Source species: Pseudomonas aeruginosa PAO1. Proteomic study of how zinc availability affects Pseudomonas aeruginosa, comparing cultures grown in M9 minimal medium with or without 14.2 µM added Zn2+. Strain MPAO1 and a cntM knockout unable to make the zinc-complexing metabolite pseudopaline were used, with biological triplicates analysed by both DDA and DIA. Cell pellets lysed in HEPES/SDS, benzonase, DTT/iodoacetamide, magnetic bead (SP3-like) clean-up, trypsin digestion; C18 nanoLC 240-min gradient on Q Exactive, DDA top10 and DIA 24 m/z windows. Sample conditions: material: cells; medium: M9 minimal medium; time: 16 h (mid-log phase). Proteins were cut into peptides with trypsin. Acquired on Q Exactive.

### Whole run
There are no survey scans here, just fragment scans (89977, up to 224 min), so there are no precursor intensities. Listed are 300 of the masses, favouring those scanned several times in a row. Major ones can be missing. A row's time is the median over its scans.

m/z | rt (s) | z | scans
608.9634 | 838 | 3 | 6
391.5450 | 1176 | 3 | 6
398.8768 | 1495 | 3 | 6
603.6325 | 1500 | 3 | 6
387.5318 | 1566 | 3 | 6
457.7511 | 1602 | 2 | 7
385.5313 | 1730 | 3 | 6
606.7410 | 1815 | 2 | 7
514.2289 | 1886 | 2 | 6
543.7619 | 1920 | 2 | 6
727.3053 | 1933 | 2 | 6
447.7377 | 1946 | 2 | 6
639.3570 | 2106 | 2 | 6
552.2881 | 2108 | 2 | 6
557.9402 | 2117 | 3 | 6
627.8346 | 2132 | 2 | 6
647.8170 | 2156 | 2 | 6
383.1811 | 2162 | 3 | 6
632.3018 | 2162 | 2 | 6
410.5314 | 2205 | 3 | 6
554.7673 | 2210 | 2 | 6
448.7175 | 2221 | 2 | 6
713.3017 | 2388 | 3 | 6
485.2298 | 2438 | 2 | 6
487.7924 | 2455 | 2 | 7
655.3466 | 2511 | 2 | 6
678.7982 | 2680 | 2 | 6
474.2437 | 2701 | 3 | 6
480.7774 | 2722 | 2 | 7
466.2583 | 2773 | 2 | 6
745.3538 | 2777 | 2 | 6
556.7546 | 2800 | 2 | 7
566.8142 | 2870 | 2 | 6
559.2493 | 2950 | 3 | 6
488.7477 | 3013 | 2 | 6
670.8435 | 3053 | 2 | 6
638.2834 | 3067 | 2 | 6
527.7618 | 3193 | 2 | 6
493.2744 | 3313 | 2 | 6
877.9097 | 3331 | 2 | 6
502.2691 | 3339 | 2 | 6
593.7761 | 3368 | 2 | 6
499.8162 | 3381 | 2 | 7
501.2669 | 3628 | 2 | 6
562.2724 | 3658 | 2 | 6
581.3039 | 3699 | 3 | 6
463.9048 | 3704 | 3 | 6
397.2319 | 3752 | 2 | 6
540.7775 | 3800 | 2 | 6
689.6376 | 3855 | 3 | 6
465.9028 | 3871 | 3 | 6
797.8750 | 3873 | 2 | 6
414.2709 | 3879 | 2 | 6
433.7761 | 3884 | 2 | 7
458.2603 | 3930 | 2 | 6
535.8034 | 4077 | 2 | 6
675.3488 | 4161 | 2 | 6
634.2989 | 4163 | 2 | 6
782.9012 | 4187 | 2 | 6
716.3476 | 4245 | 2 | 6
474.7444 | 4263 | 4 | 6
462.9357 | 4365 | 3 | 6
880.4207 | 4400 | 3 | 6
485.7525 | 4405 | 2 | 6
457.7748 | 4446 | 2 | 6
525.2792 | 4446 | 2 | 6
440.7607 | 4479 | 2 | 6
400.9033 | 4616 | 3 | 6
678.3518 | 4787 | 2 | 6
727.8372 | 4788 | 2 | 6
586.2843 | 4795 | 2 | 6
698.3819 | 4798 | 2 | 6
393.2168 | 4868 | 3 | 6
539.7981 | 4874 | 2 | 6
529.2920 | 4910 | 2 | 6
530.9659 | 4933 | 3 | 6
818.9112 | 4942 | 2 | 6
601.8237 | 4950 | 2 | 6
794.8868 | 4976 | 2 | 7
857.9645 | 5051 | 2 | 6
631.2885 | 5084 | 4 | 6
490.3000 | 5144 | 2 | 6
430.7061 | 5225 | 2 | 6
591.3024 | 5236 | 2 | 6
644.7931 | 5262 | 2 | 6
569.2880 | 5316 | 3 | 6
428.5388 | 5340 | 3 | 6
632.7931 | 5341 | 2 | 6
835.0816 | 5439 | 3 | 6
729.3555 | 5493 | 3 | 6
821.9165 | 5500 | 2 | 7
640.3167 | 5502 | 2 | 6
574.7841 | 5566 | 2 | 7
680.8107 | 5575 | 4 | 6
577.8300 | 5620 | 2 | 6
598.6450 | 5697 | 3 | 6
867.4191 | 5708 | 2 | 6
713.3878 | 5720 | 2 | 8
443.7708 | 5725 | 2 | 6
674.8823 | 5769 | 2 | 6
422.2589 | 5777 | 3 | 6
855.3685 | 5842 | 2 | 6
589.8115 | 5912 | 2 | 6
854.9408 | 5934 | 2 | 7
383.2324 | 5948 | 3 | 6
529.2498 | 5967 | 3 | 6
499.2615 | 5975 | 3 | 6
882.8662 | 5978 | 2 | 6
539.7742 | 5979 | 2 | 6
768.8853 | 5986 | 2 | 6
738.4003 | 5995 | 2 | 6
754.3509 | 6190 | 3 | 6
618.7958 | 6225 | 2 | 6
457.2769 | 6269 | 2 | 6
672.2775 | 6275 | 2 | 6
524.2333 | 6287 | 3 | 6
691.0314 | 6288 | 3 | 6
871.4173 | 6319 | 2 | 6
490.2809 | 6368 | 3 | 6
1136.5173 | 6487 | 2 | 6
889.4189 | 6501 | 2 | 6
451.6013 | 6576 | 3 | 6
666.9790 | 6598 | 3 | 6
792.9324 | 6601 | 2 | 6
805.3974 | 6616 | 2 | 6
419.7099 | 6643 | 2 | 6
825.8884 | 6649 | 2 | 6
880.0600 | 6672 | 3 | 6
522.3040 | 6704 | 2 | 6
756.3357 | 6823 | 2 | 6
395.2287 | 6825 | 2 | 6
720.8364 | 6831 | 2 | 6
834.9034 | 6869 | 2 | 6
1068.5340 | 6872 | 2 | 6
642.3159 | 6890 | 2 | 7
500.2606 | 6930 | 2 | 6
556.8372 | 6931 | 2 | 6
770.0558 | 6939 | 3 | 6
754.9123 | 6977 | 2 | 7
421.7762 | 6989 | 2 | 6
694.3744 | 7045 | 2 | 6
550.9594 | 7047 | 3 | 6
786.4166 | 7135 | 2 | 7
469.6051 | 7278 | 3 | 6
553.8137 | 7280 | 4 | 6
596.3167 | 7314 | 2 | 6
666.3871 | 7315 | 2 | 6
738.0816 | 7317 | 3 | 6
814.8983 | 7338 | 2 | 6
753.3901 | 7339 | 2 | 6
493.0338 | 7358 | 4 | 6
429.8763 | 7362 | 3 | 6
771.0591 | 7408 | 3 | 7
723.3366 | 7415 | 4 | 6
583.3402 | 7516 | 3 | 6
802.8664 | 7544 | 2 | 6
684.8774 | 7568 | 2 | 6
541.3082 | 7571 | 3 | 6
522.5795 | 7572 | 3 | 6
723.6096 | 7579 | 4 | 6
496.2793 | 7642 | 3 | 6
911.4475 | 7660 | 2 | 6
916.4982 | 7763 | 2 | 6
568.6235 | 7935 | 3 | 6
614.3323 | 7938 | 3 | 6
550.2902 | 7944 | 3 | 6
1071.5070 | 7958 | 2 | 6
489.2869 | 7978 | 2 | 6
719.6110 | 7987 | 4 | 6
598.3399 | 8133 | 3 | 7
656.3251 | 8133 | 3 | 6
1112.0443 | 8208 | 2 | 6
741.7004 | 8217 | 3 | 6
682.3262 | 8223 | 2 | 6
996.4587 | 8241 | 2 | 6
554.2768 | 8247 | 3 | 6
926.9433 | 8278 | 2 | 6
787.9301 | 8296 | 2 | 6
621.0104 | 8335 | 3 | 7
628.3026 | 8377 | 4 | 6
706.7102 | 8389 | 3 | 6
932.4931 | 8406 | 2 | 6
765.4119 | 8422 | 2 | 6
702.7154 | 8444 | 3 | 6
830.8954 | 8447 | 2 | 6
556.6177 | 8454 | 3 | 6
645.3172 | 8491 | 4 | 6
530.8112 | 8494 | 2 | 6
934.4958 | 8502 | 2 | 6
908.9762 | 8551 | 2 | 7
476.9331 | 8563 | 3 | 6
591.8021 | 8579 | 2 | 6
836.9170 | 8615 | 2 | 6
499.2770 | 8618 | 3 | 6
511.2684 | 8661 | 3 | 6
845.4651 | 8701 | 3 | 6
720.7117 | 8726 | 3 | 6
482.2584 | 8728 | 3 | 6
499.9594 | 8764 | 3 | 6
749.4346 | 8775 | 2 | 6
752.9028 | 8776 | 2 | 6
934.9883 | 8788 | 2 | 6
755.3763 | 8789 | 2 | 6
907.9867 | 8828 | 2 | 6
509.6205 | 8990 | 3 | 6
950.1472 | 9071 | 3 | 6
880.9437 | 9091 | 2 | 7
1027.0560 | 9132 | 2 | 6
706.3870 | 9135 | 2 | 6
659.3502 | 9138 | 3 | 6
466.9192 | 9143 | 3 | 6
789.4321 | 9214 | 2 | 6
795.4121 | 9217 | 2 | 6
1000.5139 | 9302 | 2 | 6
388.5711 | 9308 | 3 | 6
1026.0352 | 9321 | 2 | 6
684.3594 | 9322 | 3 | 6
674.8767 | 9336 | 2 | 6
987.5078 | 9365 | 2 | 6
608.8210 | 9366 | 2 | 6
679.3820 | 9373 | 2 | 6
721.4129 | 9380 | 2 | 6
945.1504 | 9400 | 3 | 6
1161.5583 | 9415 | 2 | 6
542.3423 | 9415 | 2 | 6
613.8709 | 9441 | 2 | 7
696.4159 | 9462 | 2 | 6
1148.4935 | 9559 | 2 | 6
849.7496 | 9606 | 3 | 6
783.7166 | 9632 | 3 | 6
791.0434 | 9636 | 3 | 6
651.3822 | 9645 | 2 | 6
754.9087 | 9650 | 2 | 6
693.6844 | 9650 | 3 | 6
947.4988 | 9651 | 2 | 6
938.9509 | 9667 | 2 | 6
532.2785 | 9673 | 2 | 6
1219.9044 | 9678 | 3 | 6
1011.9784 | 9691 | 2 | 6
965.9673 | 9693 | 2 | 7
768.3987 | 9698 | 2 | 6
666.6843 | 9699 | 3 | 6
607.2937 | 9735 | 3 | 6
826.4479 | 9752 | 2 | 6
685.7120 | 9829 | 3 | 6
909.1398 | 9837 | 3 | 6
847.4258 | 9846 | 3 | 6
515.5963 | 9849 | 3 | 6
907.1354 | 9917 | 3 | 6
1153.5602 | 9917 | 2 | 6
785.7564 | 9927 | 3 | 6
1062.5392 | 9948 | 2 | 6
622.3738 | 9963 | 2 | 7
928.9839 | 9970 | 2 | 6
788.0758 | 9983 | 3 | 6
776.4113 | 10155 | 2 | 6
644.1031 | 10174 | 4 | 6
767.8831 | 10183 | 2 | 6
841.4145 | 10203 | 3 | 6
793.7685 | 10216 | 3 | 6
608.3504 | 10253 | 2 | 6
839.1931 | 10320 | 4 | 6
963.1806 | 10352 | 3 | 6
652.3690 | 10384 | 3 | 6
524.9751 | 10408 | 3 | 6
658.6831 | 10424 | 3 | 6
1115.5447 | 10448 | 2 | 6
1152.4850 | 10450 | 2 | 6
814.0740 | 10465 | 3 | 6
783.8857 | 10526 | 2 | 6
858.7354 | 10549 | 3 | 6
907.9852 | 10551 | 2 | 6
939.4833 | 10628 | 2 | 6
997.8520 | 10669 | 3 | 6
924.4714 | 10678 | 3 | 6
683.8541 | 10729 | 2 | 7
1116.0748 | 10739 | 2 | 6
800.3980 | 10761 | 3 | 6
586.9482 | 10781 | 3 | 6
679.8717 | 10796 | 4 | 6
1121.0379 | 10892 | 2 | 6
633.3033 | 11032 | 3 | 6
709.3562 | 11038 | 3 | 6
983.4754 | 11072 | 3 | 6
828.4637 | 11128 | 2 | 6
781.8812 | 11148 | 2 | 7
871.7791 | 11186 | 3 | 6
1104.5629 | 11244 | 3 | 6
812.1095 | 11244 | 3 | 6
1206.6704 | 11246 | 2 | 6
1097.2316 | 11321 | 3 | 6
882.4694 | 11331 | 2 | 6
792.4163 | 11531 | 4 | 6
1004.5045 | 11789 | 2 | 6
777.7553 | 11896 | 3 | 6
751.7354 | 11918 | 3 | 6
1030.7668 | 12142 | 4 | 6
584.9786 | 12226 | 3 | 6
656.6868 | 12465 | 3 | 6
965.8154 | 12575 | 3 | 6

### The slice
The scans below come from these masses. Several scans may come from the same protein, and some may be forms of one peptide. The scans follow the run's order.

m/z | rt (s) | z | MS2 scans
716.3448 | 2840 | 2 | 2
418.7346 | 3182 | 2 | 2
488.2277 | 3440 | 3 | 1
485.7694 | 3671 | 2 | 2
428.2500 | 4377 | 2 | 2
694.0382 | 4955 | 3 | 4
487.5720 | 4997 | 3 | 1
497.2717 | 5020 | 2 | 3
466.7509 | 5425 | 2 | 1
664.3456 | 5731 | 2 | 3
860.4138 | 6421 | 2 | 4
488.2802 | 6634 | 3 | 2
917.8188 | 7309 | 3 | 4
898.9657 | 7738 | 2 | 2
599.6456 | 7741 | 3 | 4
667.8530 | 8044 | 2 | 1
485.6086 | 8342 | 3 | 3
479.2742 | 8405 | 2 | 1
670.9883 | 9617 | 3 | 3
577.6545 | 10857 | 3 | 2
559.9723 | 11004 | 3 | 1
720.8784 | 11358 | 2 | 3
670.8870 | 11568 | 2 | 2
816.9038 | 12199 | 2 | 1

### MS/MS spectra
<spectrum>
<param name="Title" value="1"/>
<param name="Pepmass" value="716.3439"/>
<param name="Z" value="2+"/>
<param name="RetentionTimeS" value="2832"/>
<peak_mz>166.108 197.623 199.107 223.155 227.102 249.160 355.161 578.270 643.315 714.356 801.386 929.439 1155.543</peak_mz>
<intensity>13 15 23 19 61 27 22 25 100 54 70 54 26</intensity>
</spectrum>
Peak identities:
mz,ion
643.32,y5
714.36,y6 +A
801.39,y7 +S
929.44,y8 +Q
1155.54,y10 +PE
578.27,y10²⁺
249.16,a2
199.11,internal PE-CO
227.10,internal PE
355.16,internal PEQ
Top candidate: YLPEQSAPEQNR
Match confidence: very likely, 90%
From: Protein ApaG (apaG, Q9I5U6)

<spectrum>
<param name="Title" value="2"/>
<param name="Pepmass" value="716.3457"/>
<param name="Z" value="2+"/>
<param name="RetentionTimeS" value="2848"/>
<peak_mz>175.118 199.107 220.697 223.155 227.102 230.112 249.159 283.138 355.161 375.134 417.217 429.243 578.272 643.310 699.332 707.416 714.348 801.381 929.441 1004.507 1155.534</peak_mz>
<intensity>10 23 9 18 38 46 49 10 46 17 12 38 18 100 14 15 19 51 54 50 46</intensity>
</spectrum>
The same precursor as scan 1 and at about the same time. Shared peaks include that scan's y5, y6, y7, y8, y10 and y10²⁺.
Peak identities:
mz,ion
175.12,y1 +R
417.22,y3 +QN
643.31,y5 +PE
714.35,y6 +A
801.38,y7 +S
929.44,y8 +Q
1155.53,y10 +PE
578.27,y10²⁺
249.16,a2
199.11,internal PE-CO
227.10,internal PE
355.16,internal PEQ
Top candidate: YLPEQSAPEQNR
Match confidence: near certain, 99%
From: Protein ApaG (apaG, Q9I5U6)

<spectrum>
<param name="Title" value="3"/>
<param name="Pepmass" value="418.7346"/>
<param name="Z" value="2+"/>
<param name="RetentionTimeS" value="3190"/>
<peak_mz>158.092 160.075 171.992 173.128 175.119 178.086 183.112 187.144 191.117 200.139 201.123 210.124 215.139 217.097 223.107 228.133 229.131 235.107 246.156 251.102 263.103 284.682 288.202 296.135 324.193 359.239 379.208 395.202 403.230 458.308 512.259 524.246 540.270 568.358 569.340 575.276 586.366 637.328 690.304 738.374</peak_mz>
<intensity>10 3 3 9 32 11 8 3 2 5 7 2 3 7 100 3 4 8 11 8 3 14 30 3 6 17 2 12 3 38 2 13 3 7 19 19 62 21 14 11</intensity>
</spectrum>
Peak identities:
mz,ion
175.12,y1 +R
246.16,y2 +A
359.24,y3 +L
458.31,y4 +V
586.37,y5 +Q
251.10,b2 +SY
158.09,y1-NH3
229.13,y2-NH3
569.34,y5-NH3
223.11,a2
200.14,internal QV-CO
228.13,internal QV
Top candidate: SYQVLAR
Match confidence: near certain, 99%
From: DNA polymerase III subunit gamma/tau (dnaX, Q9I3I1)
Likely also present: VTIEYGR (2+), giving b2 201.12, y3 395.20, y4 524.25, y5 637.33, y6 738.37

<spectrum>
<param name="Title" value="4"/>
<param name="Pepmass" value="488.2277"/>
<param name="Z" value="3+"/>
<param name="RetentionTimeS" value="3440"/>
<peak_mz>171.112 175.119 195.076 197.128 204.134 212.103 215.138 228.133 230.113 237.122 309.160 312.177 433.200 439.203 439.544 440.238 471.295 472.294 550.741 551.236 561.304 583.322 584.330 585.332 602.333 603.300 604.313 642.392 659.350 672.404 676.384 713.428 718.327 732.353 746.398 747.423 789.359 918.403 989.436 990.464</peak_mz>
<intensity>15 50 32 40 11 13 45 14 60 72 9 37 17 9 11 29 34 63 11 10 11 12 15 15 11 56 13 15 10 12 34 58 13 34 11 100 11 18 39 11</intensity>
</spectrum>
Peak identities:
mz,ion
175.12,y1 +R
312.18,y2 +H
440.24,y3 +Q
603.30,y4 +Y
718.33,y5 +D
789.36,y6 +A
918.40,y7 +E
989.44,y8 +A
439.20,y11³⁺ +PTQ
550.74,y9-NH3²⁺
Top candidate: FPTQAEADYQHR
Match confidence: near certain, 99%
From: RNA helicase (PA3297, Q9HYU6)

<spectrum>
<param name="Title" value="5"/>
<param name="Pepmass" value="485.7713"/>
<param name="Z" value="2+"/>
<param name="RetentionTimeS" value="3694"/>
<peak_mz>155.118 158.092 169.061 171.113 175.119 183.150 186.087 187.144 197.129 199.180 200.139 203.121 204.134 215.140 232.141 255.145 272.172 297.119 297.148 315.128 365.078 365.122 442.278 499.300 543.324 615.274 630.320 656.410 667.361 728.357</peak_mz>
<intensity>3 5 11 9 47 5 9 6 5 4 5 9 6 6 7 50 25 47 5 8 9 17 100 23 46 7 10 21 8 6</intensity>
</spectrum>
Peak identities:
mz,ion
175.12,y1 +R
232.14,y2 +G
442.28,y4 +PL
543.32,y5 +T
656.41,y6 +L
315.13,b3 +EGQ
158.09,y1-NH3
169.06,b2-H2O
297.12,b3-H2O
171.11,internal LG
186.09,internal GQ
187.14,internal LT-CO
197.13,internal LT-H2O
215.14,internal LT
Top candidate: EGQLTPLGR
Match confidence: near certain, 98%
From: RNA helicase (PA3297, Q9HYU6)

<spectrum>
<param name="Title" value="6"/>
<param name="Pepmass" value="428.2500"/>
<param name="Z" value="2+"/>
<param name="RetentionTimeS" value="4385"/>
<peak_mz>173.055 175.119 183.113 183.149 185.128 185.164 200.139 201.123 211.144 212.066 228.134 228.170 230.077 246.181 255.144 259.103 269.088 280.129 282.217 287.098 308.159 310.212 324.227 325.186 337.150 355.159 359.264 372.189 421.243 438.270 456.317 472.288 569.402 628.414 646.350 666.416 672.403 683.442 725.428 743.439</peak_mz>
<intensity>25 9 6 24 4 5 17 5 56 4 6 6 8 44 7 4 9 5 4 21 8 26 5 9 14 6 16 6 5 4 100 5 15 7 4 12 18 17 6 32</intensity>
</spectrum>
Peak identities:
mz,ion
246.18,y2 +VK
359.26,y3 +L
456.32,y4 +P
569.40,y5 +L
683.44,y6 +N
173.06,b2 +GD
287.10,b3 +N
228.17,y2-H2O
666.42,y6-NH3
269.09,b3-H2O
259.10,a3
183.15,internal LP-CO
200.14,internal NL-CO
211.14,internal LP
228.13,internal NL
230.08,internal DN
310.21,internal PLV
324.23,internal LPL
325.19,internal NLP
438.27,internal NLPL
Top candidate: GDNLPLVK
Match confidence: near certain, 99%
From: Rhodanese domain-containing protein (PA5130, Q9HU54)

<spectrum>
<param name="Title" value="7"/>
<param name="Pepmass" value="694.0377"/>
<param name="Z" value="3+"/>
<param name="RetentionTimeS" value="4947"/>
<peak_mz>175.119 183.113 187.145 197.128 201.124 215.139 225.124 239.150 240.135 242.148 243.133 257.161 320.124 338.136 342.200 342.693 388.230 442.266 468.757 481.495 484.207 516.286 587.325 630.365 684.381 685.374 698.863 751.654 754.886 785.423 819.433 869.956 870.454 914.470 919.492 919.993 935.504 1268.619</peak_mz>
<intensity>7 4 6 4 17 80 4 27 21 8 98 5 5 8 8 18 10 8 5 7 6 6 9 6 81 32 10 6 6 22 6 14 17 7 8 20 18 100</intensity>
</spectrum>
Peak identities:
mz,ion
175.12,y1 +R
388.23,y4 +AAA
516.29,y5 +Q
587.33,y6 +A
342.69,y7²⁺ +P
785.42,y8 +T
914.47,y9 +E
1268.62,y12 +PEQ
819.43,y15²⁺ +LQK
869.96,y16²⁺ +T
919.49,y17²⁺ +V
243.13,b2 +LE
342.20,b3 +V
698.86,b12²⁺
225.12,b2-H2O
215.14,a2
183.11,internal VT-H2O
201.12,internal VT
242.15,internal LQ
257.16,internal QK
442.27,internal VTLQ
870.45,y16²⁺+i
Top candidate: LEVTLQKPEQETPAQAAAR
Match confidence: near certain, 99%
From: DNA polymerase III subunit gamma/tau (dnaX, Q9I3I1)

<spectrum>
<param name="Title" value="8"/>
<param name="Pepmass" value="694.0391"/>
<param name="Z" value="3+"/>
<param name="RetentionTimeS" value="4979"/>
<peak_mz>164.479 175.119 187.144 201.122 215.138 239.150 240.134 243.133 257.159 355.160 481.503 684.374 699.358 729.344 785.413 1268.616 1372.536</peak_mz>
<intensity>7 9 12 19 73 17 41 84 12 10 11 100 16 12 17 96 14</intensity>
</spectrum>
Same precursor as scan 7. Recurring here: scan 7's b2, y1, y8 and y12.
Peak identities:
mz,ion
175.12,y1 +R
684.37,y7
785.41,y8 +T
1268.62,y12
243.13,b2 +LE
215.14,a2
201.12,internal VT
257.16,internal QK
355.16,internal PEQ
Top candidate: LEVTLQKPEQETPAQAAAR
Match confidence: very likely, 90%
From: DNA polymerase III subunit gamma/tau (dnaX, Q9I3I1)

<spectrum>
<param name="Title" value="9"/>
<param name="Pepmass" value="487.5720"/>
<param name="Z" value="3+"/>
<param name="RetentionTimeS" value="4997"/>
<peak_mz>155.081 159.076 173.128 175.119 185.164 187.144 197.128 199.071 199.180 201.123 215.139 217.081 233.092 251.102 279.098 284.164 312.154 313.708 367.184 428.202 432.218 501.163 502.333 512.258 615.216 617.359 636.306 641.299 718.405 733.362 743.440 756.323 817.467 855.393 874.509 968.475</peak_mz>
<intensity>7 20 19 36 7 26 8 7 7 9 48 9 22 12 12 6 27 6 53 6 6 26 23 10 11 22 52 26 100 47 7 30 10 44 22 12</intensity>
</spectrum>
Peak identities:
mz,ion
175.12,y1 +R
512.26,y4 +AHE
641.30,y5 +E
756.32,y6 +D
855.39,y7 +V
428.20,y7²⁺
968.48,y8 +I
279.10,b2 +YD
251.10,a2
Top candidate: YDTLIVDEAHER
Match confidence: near certain, 99%
From: RNA helicase (PA3297, Q9HYU6)

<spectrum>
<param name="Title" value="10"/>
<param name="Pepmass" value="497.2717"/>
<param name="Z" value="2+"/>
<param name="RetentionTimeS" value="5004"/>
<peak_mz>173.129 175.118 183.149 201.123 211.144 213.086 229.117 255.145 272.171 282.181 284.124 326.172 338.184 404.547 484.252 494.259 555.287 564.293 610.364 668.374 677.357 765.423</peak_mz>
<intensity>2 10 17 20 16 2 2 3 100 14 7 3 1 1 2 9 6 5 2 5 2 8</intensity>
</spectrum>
Peak identities:
mz,ion
175.12,y1 +R
272.17,y2 +P
484.25,y4 +PD
555.29,y5 +A
668.37,y6 +L
765.42,y7 +P
229.12,b2 +DL
326.17,b3 +P
255.15,y2-NH3
201.12,a2
183.15,internal LP-CO
211.14,internal LP
213.09,internal PD
282.18,internal PLA
284.12,internal APD
494.26,internal PLAPD
Top candidate: DLPLAPDPR
Match confidence: near certain, 99%
From: DNA polymerase III subunit gamma/tau (dnaX, Q9I3I1)

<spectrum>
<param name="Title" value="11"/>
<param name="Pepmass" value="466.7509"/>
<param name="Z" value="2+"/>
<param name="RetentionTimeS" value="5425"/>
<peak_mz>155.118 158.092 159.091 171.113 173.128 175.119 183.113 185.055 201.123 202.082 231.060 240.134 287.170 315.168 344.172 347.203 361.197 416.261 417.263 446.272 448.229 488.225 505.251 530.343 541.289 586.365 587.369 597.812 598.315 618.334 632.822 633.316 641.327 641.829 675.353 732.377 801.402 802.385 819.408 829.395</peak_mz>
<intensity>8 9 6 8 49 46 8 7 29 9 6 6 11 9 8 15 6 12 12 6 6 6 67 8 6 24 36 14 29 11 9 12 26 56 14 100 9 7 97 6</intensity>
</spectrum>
Peak identities:
mz,ion
175.12,y1 +R
361.20,y2 +W
448.23,y3 +S
505.25,y4 +G
618.33,y5 +I
675.35,y6 +G
732.38,y7 +G
819.41,y8 +S
201.12,b2 +LS
315.17,b4 +GG
158.09,y1-NH3
344.17,y2-NH3
488.23,y4-NH3
801.40,y8-H2O
802.39,y8-NH3
183.11,b2-H2O
240.13,b3-H2O
173.13,a2
287.17,a4
171.11,internal GI
202.08,internal SGG
159.09,immonium W
Top candidate: LSGGIGSWR
Match confidence: near certain, 99%
From: Rhodanese domain-containing protein (PA5130, Q9HU54)

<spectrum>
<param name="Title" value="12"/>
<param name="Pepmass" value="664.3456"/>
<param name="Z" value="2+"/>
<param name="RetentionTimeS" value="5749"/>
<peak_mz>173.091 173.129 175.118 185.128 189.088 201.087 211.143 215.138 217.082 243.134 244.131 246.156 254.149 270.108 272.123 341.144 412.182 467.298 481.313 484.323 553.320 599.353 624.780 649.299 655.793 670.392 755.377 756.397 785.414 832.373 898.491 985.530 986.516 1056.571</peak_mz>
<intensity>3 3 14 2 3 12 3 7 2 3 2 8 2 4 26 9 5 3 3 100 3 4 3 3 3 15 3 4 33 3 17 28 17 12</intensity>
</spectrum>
Peak identities:
mz,ion
175.12,y1 +R
484.32,y4 +PLV
599.35,y5 +D
670.39,y6 +A
785.41,y7 +D
898.49,y8 +I
985.53,y9 +S
1056.57,y10 +A
272.12,b3 +AAE
467.30,y4-NH3
412.18,b5-H2O
244.13,a3
173.09,internal AE-CO
201.09,internal AE
211.14,internal PL
Top candidate: AAEASIDADPLVR
Match confidence: near certain, 99%
From: DNA polymerase III subunit gamma/tau (dnaX, Q9I3I1)

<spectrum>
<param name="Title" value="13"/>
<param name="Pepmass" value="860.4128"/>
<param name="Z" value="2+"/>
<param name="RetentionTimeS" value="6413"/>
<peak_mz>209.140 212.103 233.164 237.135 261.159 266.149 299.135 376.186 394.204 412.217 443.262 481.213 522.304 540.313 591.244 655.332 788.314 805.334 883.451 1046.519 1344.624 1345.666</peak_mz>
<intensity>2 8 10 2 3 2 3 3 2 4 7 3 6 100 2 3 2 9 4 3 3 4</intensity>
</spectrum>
Peak identities:
mz,ion
443.26,y4
540.31,y5 +P
883.45,y8 +EVD
1046.52,y9 +Y
261.16,b2 +LF
376.19,b3 +D
233.16,a2
212.10,internal PN
266.15,internal PPA
299.14,internal PNS
591.24,internal PNSYE
Top candidate: LFDPNSYEVDPPAQK
Match confidence: near certain, 99%
From: CYTH domain-containing protein (PA5209, Q9HTY1)

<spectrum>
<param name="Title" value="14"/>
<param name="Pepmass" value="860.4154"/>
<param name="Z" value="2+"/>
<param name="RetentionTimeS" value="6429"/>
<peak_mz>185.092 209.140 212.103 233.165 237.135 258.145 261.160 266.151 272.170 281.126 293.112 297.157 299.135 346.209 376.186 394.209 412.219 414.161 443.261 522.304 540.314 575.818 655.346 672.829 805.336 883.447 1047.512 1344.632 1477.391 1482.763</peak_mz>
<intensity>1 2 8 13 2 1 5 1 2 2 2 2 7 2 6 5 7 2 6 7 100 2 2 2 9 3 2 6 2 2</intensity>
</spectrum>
Same precursor as scan 13 and at about the same time. The peaks in common include scan 13's b2, b3, y4, y5 and y8.
Peak identities:
mz,ion
346.21,y3 +AQK
443.26,y4 +P
540.31,y5 +P
655.35,y6 +D
883.45,y8 +EV
1344.63,y12
672.83,y12²⁺
261.16,b2 +LF
376.19,b3 +D
258.15,y2-NH3
233.17,a2
212.10,internal PN
266.15,internal PPA
281.13,internal PNS-H2O
293.11,internal YE
297.16,internal PAQ
299.14,internal PNS
394.21,internal PPAQ
414.16,internal DPNS
Top candidate: LFDPNSYEVDPPAQK
Match confidence: near certain, 99%
From: CYTH domain-containing protein (PA5209, Q9HTY1)

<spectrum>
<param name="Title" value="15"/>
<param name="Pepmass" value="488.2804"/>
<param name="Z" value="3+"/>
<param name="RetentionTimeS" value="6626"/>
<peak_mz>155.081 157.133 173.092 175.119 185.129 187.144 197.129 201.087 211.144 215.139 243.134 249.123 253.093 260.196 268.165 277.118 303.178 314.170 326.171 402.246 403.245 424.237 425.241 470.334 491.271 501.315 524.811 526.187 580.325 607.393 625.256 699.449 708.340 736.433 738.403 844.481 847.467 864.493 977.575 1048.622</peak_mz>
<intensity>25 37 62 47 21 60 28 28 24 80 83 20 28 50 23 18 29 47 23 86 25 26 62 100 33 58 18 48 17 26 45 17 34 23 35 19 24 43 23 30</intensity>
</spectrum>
Peak identities:
mz,ion
260.20,y2 +LK
187.14,y3²⁺ +L
470.33,y4 +P
607.39,y5 +H
736.43,y6 +E
864.49,y7 +Q
977.58,y8 +L
1048.62,y9 +A
524.81,y9²⁺
173.09,b2 +AT
847.47,y7-NH3
424.24,y7-NH3²⁺
580.33,y10-H2O²⁺
155.08,b2-H2O
268.17,b3-H2O
314.17,internal LEA
Top candidate: ATLEALQEHPLLK
Match confidence: near certain, 99%
From: CYTH domain-containing protein (PA5209, Q9HTY1)

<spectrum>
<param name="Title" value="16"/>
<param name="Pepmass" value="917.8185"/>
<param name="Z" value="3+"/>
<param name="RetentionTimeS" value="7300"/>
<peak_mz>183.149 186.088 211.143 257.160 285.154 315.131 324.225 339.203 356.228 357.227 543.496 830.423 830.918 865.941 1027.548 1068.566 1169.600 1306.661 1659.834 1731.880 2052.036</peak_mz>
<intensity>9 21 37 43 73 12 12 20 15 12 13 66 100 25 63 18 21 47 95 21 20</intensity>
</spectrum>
Peak identities:
mz,ion
1068.57,y10
1169.60,y11 +T
1306.66,y12 +H
1659.83,y16
830.42,y16²⁺
865.94,y17²⁺ +A
1027.55,y20²⁺ +PLI
186.09,b3 +GAG
285.15,b4 +V
257.16,a4
183.15,internal PL-CO
211.14,internal PL
315.13,internal GEQ
324.23,internal PLI
339.20,internal QPL
830.92,y16²⁺+i
Top candidate: GAGVVGEQPLIAPGAQHTYTSGTVLATR
Match confidence: very likely, 90%
From: Protein ApaG (apaG, Q9I5U6)

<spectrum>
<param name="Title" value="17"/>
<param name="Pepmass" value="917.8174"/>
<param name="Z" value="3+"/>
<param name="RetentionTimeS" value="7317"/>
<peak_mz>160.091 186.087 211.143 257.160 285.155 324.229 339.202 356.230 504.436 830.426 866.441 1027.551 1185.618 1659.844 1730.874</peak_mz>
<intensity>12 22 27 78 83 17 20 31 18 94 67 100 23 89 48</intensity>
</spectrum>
Same precursor as scan 16 and at about the same time. Recurring here: scan 16's b3, b4, y16, y16²⁺ and y20²⁺.
Peak identities:
mz,ion
1659.84,y16
830.43,y16²⁺
1730.87,y17 +A
1027.55,y20²⁺ +PLI
186.09,b3 +GAG
285.16,b4 +V
257.16,a4
211.14,internal PL
324.23,internal PLI
339.20,internal QPL
Top candidate: GAGVVGEQPLIAPGAQHTYTSGTVLATR
Match confidence: toss-up, 60%
Also possible: something unlisted (toss-up, 40%)
From: Protein ApaG (apaG, Q9I5U6), if the peptide is right

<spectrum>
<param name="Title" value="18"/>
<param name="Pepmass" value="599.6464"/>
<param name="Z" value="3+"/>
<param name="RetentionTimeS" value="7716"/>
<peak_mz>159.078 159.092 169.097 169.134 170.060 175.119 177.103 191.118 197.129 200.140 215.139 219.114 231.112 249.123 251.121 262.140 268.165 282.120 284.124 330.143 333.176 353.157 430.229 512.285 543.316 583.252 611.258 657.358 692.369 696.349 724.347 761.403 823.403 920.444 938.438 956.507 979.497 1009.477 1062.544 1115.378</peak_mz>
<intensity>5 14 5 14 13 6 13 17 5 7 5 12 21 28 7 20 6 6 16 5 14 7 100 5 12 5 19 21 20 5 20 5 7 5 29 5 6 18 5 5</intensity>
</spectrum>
Peak identities:
mz,ion
262.14,y2 +DK
333.18,y3 +A
430.23,y4 +P
543.32,y5 +I
657.36,y6 +N
956.51,y9 +DAL
330.14,b3-H2O
611.26,b6-H2O
724.35,b7-H2O
823.40,b8-H2O
938.44,b9-H2O
1009.48,b10-H2O
249.12,a2
159.08,internal AS
169.10,internal PA
191.12,internal FA-CO
219.11,internal FA
282.12,internal SGH
284.12,internal PAD
353.16,internal ASGH
Top candidate: EFASGHIVDALNIPADK
Match confidence: very likely, 90%
From: Rhodanese domain-containing protein (PA5130, Q9HU54)

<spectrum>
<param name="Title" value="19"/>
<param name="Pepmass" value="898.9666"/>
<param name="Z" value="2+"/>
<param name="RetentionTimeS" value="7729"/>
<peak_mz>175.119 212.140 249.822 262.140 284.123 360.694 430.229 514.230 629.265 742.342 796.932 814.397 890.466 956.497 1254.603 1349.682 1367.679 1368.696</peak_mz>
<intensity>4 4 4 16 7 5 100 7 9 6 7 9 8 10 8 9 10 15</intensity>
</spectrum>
The same neutral mass as scan 18, at another charge and at about the same time. The peaks in common include that scan's y2, y4 and y9.
Peak identities:
mz,ion
262.14,y2 +DK
430.23,y4 +PA
956.50,y9
629.27,b6
742.34,b7 +I
1254.60,b12
1367.68,b13 +I
1349.68,b13-H2O
890.47,p-NH3²⁺
284.12,internal PAD
Top candidate: EFASGHIVDALNIPADK
Match confidence: very likely, 90%
From: Rhodanese domain-containing protein (PA5130, Q9HU54)

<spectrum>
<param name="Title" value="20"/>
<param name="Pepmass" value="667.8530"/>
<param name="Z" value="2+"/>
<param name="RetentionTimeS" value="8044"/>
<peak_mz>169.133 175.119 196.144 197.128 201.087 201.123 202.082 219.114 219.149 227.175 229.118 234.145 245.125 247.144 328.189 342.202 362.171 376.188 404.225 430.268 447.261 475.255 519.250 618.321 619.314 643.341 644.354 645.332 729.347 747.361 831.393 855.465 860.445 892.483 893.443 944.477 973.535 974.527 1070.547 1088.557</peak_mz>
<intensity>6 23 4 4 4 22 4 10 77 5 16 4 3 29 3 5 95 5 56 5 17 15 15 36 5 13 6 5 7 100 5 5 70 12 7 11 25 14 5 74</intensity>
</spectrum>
Peak identities:
mz,ion
175.12,y1 +R
404.23,y4 +AAS
519.25,y5 +D
618.32,y6 +V
747.36,y7 +E
860.45,y8 +I
973.54,y9 +L
1088.56,y10 +D
247.14,b2 +FV
362.17,b3 +D
475.26,b4 +L
245.13,y2-NH3
729.35,y7-H2O
1070.55,y10-H2O
219.15,a2
447.26,a4
201.12,internal DL-CO
227.18,internal LI
229.12,internal DL
328.19,internal VDL
342.20,internal DLI
Top candidate: FVDLIEVDAASR
Match confidence: near certain, 99%
From: DNA polymerase III subunit gamma/tau (dnaX, Q9I3I1)

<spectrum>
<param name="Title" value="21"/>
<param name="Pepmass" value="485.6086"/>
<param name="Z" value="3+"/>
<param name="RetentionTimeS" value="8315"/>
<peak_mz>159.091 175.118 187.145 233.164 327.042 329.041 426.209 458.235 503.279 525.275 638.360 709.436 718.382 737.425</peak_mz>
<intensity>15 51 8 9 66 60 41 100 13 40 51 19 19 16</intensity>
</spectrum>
Peak identities:
mz,ion
175.12,y1 +R
458.24,y4 +PGE
718.38,y6 +FL
426.21,b4
525.28,b5 +V
638.36,b6 +L
737.43,b7 +V
709.44,a7
Top candidate: RPGDVLVFLPGER
Match confidence: near certain, 99%
From: RNA helicase (PA3297, Q9HYU6)

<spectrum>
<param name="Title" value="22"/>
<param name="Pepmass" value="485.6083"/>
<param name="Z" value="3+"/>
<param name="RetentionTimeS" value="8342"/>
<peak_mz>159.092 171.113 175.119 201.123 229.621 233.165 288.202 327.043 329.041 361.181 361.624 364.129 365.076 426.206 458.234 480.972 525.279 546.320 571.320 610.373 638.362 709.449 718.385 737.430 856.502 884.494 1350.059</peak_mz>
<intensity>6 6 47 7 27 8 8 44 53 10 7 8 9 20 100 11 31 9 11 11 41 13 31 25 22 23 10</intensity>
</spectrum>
Same precursor as scan 21 and at about the same time. Recurring here: scan 21's b4, b5, b6, b7, y1, y4 and y6.
Peak identities:
mz,ion
175.12,y1 +R
361.18,y3 +GE
458.23,y4 +P
229.62,y4²⁺
571.32,y5 +L
718.39,y6 +F
426.21,b4
525.28,b5 +V
638.36,b6 +L
737.43,b7 +V
884.49,b8 +F
856.50,a8
Top candidate: RPGDVLVFLPGER
Match confidence: near certain, 99%
From: RNA helicase (PA3297, Q9HYU6)

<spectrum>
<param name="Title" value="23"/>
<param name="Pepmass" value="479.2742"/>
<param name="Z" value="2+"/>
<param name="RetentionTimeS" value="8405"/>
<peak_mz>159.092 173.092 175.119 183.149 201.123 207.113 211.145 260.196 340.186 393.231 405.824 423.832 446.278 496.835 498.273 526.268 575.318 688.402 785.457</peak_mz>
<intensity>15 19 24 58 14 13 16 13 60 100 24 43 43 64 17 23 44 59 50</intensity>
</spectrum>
Peak identities:
mz,ion
260.20,y2 +LK
446.28,y3 +W
575.32,y4 +E
688.40,y5 +L
785.46,y6 +P
393.23,y6²⁺
173.09,b2 +AT
183.15,internal PL-CO
211.15,internal PL
340.19,internal PLE
526.27,internal PLEW
159.09,immonium W
Top candidate: ATPLEWLK
Match confidence: near certain, 99%
From: RNA helicase (PA3297, Q9HYU6)

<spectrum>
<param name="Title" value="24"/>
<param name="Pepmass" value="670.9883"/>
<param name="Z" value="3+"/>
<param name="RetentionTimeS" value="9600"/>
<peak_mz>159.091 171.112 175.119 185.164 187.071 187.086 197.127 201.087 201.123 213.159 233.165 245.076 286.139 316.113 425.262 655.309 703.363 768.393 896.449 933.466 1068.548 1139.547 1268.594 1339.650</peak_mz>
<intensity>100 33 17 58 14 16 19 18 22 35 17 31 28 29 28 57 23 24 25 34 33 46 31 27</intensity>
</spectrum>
Peak identities:
mz,ion
175.12,y1 +R
425.26,y3 +HL
655.31,y5 +DD
768.39,y6 +L
896.45,y7 +Q
1068.55,y9 +AT
1339.65,y12 +AEA
171.11,b2 +VA
286.14,b3 +D
187.07,internal AD
201.09,internal EA
245.08,internal DE
316.11,internal ADE
159.09,immonium W
Top candidate: VADEAWAEAATQLDDHLR
Match confidence: near certain, 99%
From: RNA helicase (PA3297, Q9HYU6)

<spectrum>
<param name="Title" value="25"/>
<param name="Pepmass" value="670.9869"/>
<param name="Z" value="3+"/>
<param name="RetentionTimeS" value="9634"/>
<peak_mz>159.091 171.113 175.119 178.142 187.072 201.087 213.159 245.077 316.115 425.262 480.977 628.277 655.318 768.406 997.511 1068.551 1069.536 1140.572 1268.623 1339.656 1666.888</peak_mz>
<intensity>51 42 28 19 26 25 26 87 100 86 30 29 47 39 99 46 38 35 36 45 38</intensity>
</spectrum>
Same precursor as scan 24. Shared peaks include that scan's b2, y1, y3, y5, y6, y9 and y12.
Peak identities:
mz,ion
175.12,y1 +R
425.26,y3 +HL
655.32,y5 +DD
768.41,y6 +L
997.51,y8 +TQ
1068.55,y9 +A
1268.62,y11 +EA
1339.66,y12 +A
171.11,b2 +VA
187.07,internal AD
201.09,internal EA
245.08,internal DE
316.12,internal ADE
159.09,immonium W
Top candidate: VADEAWAEAATQLDDHLR
Match confidence: near certain, 99%
From: RNA helicase (PA3297, Q9HYU6)

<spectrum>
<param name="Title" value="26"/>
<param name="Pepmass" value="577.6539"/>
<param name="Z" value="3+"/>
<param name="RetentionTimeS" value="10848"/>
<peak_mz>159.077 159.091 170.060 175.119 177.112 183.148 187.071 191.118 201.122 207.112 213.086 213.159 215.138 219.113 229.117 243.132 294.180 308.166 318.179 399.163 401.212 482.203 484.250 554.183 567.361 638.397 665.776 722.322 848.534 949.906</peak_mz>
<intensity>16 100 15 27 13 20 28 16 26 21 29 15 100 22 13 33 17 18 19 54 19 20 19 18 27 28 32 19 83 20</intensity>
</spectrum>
Peak identities:
mz,ion
567.36,y5
638.40,y6 +A
848.53,y8 +PL
243.13,b2 +IE
215.14,a2
213.09,internal PD
399.16,internal PDW
159.09,immonium W
Top candidate: IEPDWLEPLAGHLIK
Match confidence: very likely, 90%
From: RNA helicase (PA3297, Q9HYU6)

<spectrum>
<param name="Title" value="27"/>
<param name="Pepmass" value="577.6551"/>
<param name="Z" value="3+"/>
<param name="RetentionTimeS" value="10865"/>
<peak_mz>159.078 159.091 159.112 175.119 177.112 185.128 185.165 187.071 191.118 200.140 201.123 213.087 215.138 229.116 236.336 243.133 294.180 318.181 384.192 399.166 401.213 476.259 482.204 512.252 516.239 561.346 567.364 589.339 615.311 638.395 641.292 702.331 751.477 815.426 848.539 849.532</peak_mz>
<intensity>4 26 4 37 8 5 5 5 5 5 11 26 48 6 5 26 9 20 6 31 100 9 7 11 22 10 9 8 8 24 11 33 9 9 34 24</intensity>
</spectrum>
The same precursor as scan 26 and at about the same time. Recurring here: scan 26's b2, y5, y6 and y8.
Peak identities:
mz,ion
567.36,y5
638.40,y6 +A
751.48,y7 +L
848.54,y8 +P
243.13,b2 +IE
641.29,b5 +PDW
215.14,a2
399.17,internal PDW
476.26,internal PLAGH
512.25,internal PDWL
159.09,immonium W
Top candidate: IEPDWLEPLAGHLIK
Match confidence: very likely, 90%
From: RNA helicase (PA3297, Q9HYU6)

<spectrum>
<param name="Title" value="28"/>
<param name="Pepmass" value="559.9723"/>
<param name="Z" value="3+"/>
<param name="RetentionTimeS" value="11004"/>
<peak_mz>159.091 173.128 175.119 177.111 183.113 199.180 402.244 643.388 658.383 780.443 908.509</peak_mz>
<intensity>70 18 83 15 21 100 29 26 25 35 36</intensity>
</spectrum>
Peak identities:
mz,ion
175.12,y1 +R
402.24,y3 +NL
643.39,y5 +LQ
780.44,y6 +H
908.51,y7 +Q
199.18,a2
159.09,immonium W
Top candidate: LLEDWLQHLQNLR
Match confidence: very likely, 90%
From: CYTH domain-containing protein (PA5209, Q9HTY1)

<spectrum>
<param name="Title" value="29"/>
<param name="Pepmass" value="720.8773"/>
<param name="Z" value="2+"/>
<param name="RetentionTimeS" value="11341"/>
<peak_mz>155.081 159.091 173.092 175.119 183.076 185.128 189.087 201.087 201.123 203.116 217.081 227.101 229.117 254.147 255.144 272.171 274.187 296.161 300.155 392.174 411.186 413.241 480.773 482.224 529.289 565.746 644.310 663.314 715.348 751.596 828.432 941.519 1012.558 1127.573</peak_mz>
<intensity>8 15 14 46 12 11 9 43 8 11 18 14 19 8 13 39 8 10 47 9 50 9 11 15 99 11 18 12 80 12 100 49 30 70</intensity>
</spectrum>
Peak identities:
mz,ion
175.12,y1 +R
272.17,y2 +P
529.29,y4 +WA
644.31,y5 +D
715.35,y6 +A
828.43,y7 +L
941.52,y8 +L
1012.56,y9 +A
1127.57,y10 +D
201.09,b2 +EA
255.14,y2-NH3
183.08,b2-H2O
296.16,b3-H2O
411.19,b4-H2O
482.22,b5-H2O
173.09,a2
185.13,internal AL
201.12,internal LD-CO
229.12,internal LD
300.16,internal ALD
413.24,internal LDAL
159.09,immonium W
Top candidate: EALDALLADWAPR
Match confidence: near certain, 99%
From: CYTH domain-containing protein (PA5209, Q9HTY1)

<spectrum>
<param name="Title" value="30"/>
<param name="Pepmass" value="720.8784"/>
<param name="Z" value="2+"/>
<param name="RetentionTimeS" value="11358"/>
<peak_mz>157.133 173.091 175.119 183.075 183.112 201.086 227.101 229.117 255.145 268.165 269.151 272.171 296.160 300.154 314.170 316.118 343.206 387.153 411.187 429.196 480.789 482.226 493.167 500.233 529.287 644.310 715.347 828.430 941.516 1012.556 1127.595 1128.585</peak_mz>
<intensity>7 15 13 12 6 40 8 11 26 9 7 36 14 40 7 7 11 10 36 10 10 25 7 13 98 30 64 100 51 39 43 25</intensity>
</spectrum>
The same precursor as scan 29 and at about the same time. Recurring here: scan 29's y1, y2, y4, y5, y6, y7, y8 and y9.
Peak identities:
mz,ion
175.12,y1 +R
272.17,y2 +P
343.21,y3 +A
529.29,y4 +W
644.31,y5 +D
715.35,y6 +A
828.43,y7 +L
941.52,y8 +L
1012.56,y9 +A
201.09,b2 +EA
314.17,b3 +L
429.20,b4 +D
500.23,b5 +A
255.15,y2-NH3
183.08,b2-H2O
296.16,b3-H2O
411.19,b4-H2O
482.23,b5-H2O
173.09,a2
229.12,internal LD
300.15,internal ALD
Top candidate: EALDALLADWAPR
Match confidence: near certain, 99%
From: CYTH domain-containing protein (PA5209, Q9HTY1)

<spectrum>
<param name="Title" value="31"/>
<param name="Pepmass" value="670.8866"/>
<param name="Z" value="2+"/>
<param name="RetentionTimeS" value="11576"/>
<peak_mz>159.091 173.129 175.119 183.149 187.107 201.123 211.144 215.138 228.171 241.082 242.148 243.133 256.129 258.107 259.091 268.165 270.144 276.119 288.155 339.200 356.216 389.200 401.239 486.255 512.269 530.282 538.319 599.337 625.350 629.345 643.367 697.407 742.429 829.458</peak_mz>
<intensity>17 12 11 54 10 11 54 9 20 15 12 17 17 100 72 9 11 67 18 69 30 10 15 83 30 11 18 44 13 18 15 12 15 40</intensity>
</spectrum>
Peak identities:
mz,ion
276.12,y2 +QE
389.20,y3 +L
486.26,y4 +P
599.34,y5 +L
187.11,b2 +VS
629.35,b6
742.43,b7 +I
258.11,y2-H2O
259.09,y2-NH3
256.13,b3-H2O
173.13,internal SL-CO
183.15,internal LP-CO
201.12,internal SL
211.14,internal LP
215.14,internal LE-CO
242.15,internal LQ
243.13,internal LE
270.14,internal SSL-H2O
288.16,internal SSL
339.20,internal PLQ
356.22,internal LLE
401.24,internal SSLL
Top candidate: VSSLLEILPLQE
Match confidence: near certain, 99%
From: STAS domain-containing protein (PA4452, Q9HVW5)

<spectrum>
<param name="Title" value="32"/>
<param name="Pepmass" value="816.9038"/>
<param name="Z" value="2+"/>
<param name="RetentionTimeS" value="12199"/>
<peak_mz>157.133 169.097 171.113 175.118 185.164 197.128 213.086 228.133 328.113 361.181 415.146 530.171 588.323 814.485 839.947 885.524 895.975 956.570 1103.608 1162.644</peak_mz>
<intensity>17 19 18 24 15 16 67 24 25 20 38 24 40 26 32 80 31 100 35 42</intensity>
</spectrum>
Peak identities:
mz,ion
175.12,y1 +R
588.32,y4 +NLW
814.49,y6 +LI
885.52,y7 +A
956.57,y8 +A
213.09,b2 +DP
328.11,b3 +D
415.15,b4 +S
530.17,b5 +D
228.13,internal IN
Top candidate: DPDSDFAALINLWR
Match confidence: near certain, 99%
From: RNA helicase (PA3297, Q9HYU6)

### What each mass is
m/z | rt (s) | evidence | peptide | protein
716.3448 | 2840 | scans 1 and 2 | YLPEQSAPEQNR | apaG
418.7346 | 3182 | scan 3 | SYQVLAR | dnaX
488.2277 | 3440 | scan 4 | FPTQAEADYQHR | RNA helicase (Q9HYU6)
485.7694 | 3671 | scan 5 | EGQLTPLGR | RNA helicase (Q9HYU6)
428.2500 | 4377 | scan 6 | GDNLPLVK | Rhodanese domain-containing protein (Q9HU54)
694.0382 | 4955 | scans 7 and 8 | LEVTLQKPEQETPAQAAAR | dnaX
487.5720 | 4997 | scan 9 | YDTLIVDEAHER | RNA helicase (Q9HYU6)
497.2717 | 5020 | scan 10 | DLPLAPDPR | dnaX
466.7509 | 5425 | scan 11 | LSGGIGSWR | Rhodanese domain-containing protein (Q9HU54)
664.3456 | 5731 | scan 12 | AAEASIDADPLVR | dnaX
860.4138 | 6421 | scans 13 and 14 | LFDPNSYEVDPPAQK | CYTH domain-containing protein (Q9HTY1)
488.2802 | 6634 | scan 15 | ATLEALQEHPLLK | CYTH domain-containing protein (Q9HTY1)
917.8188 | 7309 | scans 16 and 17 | GAGVVGEQPLIAPGAQHTYTSGTVLATR | apaG
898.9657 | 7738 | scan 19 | EFASGHIVDALNIPADK | Rhodanese domain-containing protein (Q9HU54)
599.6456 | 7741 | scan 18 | EFASGHIVDALNIPADK | Rhodanese domain-containing protein (Q9HU54)
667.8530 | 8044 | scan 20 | FVDLIEVDAASR | dnaX
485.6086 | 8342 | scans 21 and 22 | RPGDVLVFLPGER | RNA helicase (Q9HYU6)
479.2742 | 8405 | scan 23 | ATPLEWLK | RNA helicase (Q9HYU6)
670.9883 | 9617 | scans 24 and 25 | VADEAWAEAATQLDDHLR | RNA helicase (Q9HYU6)
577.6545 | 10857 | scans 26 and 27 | IEPDWLEPLAGHLIK | RNA helicase (Q9HYU6)
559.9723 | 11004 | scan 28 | LLEDWLQHLQNLR | CYTH domain-containing protein (Q9HTY1)
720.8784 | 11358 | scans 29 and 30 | EALDALLADWAPR | CYTH domain-containing protein (Q9HTY1)
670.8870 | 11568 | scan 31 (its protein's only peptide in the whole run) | VSSLLEILPLQE | STAS domain-containing protein (Q9HVW5) (rests on one peptide)
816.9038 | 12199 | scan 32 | DPDSDFAALINLWR | RNA helicase (Q9HYU6)

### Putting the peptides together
- Scans 1, 2 and 16: 2 peptides of Protein ApaG (apaG, Q9I5U6). These scans cover residues 16-27 and 65-92 of its 126 residues. Scan 17 may belong here too.
- Scans 3, 7, 8, 10, 12 and 20: 5 peptides of DNA polymerase III subunit gamma/tau (dnaX, Q9I3I1). These scans cover residues 2-8, 87-98, 337-345, 621-639 and 647-659 of its 681 residues.
- Scans 4, 5, 9, 21, 22, 23, 24, 25, 26, 27 and 32: 8 peptides of RNA helicase (PA3297, Q9HYU6). These scans cover residues 186-197, 296-308, 485-493, 552-565, 711-725, 979-996, 1082-1093 and 1226-1233 of its 1326 residues.
- Scans 6, 11, 18 and 19: 3 peptides of Rhodanese domain-containing protein (PA5130, Q9HU54). These scans cover residues 64-80 and 123-139 of its 139 residues.
- Scans 13, 14, 15, 28, 29 and 30: 4 peptides of CYTH domain-containing protein (PA5209, Q9HTY1). These scans cover residues 14-26, 203-217, 254-266 and 286-298 of its 454 residues.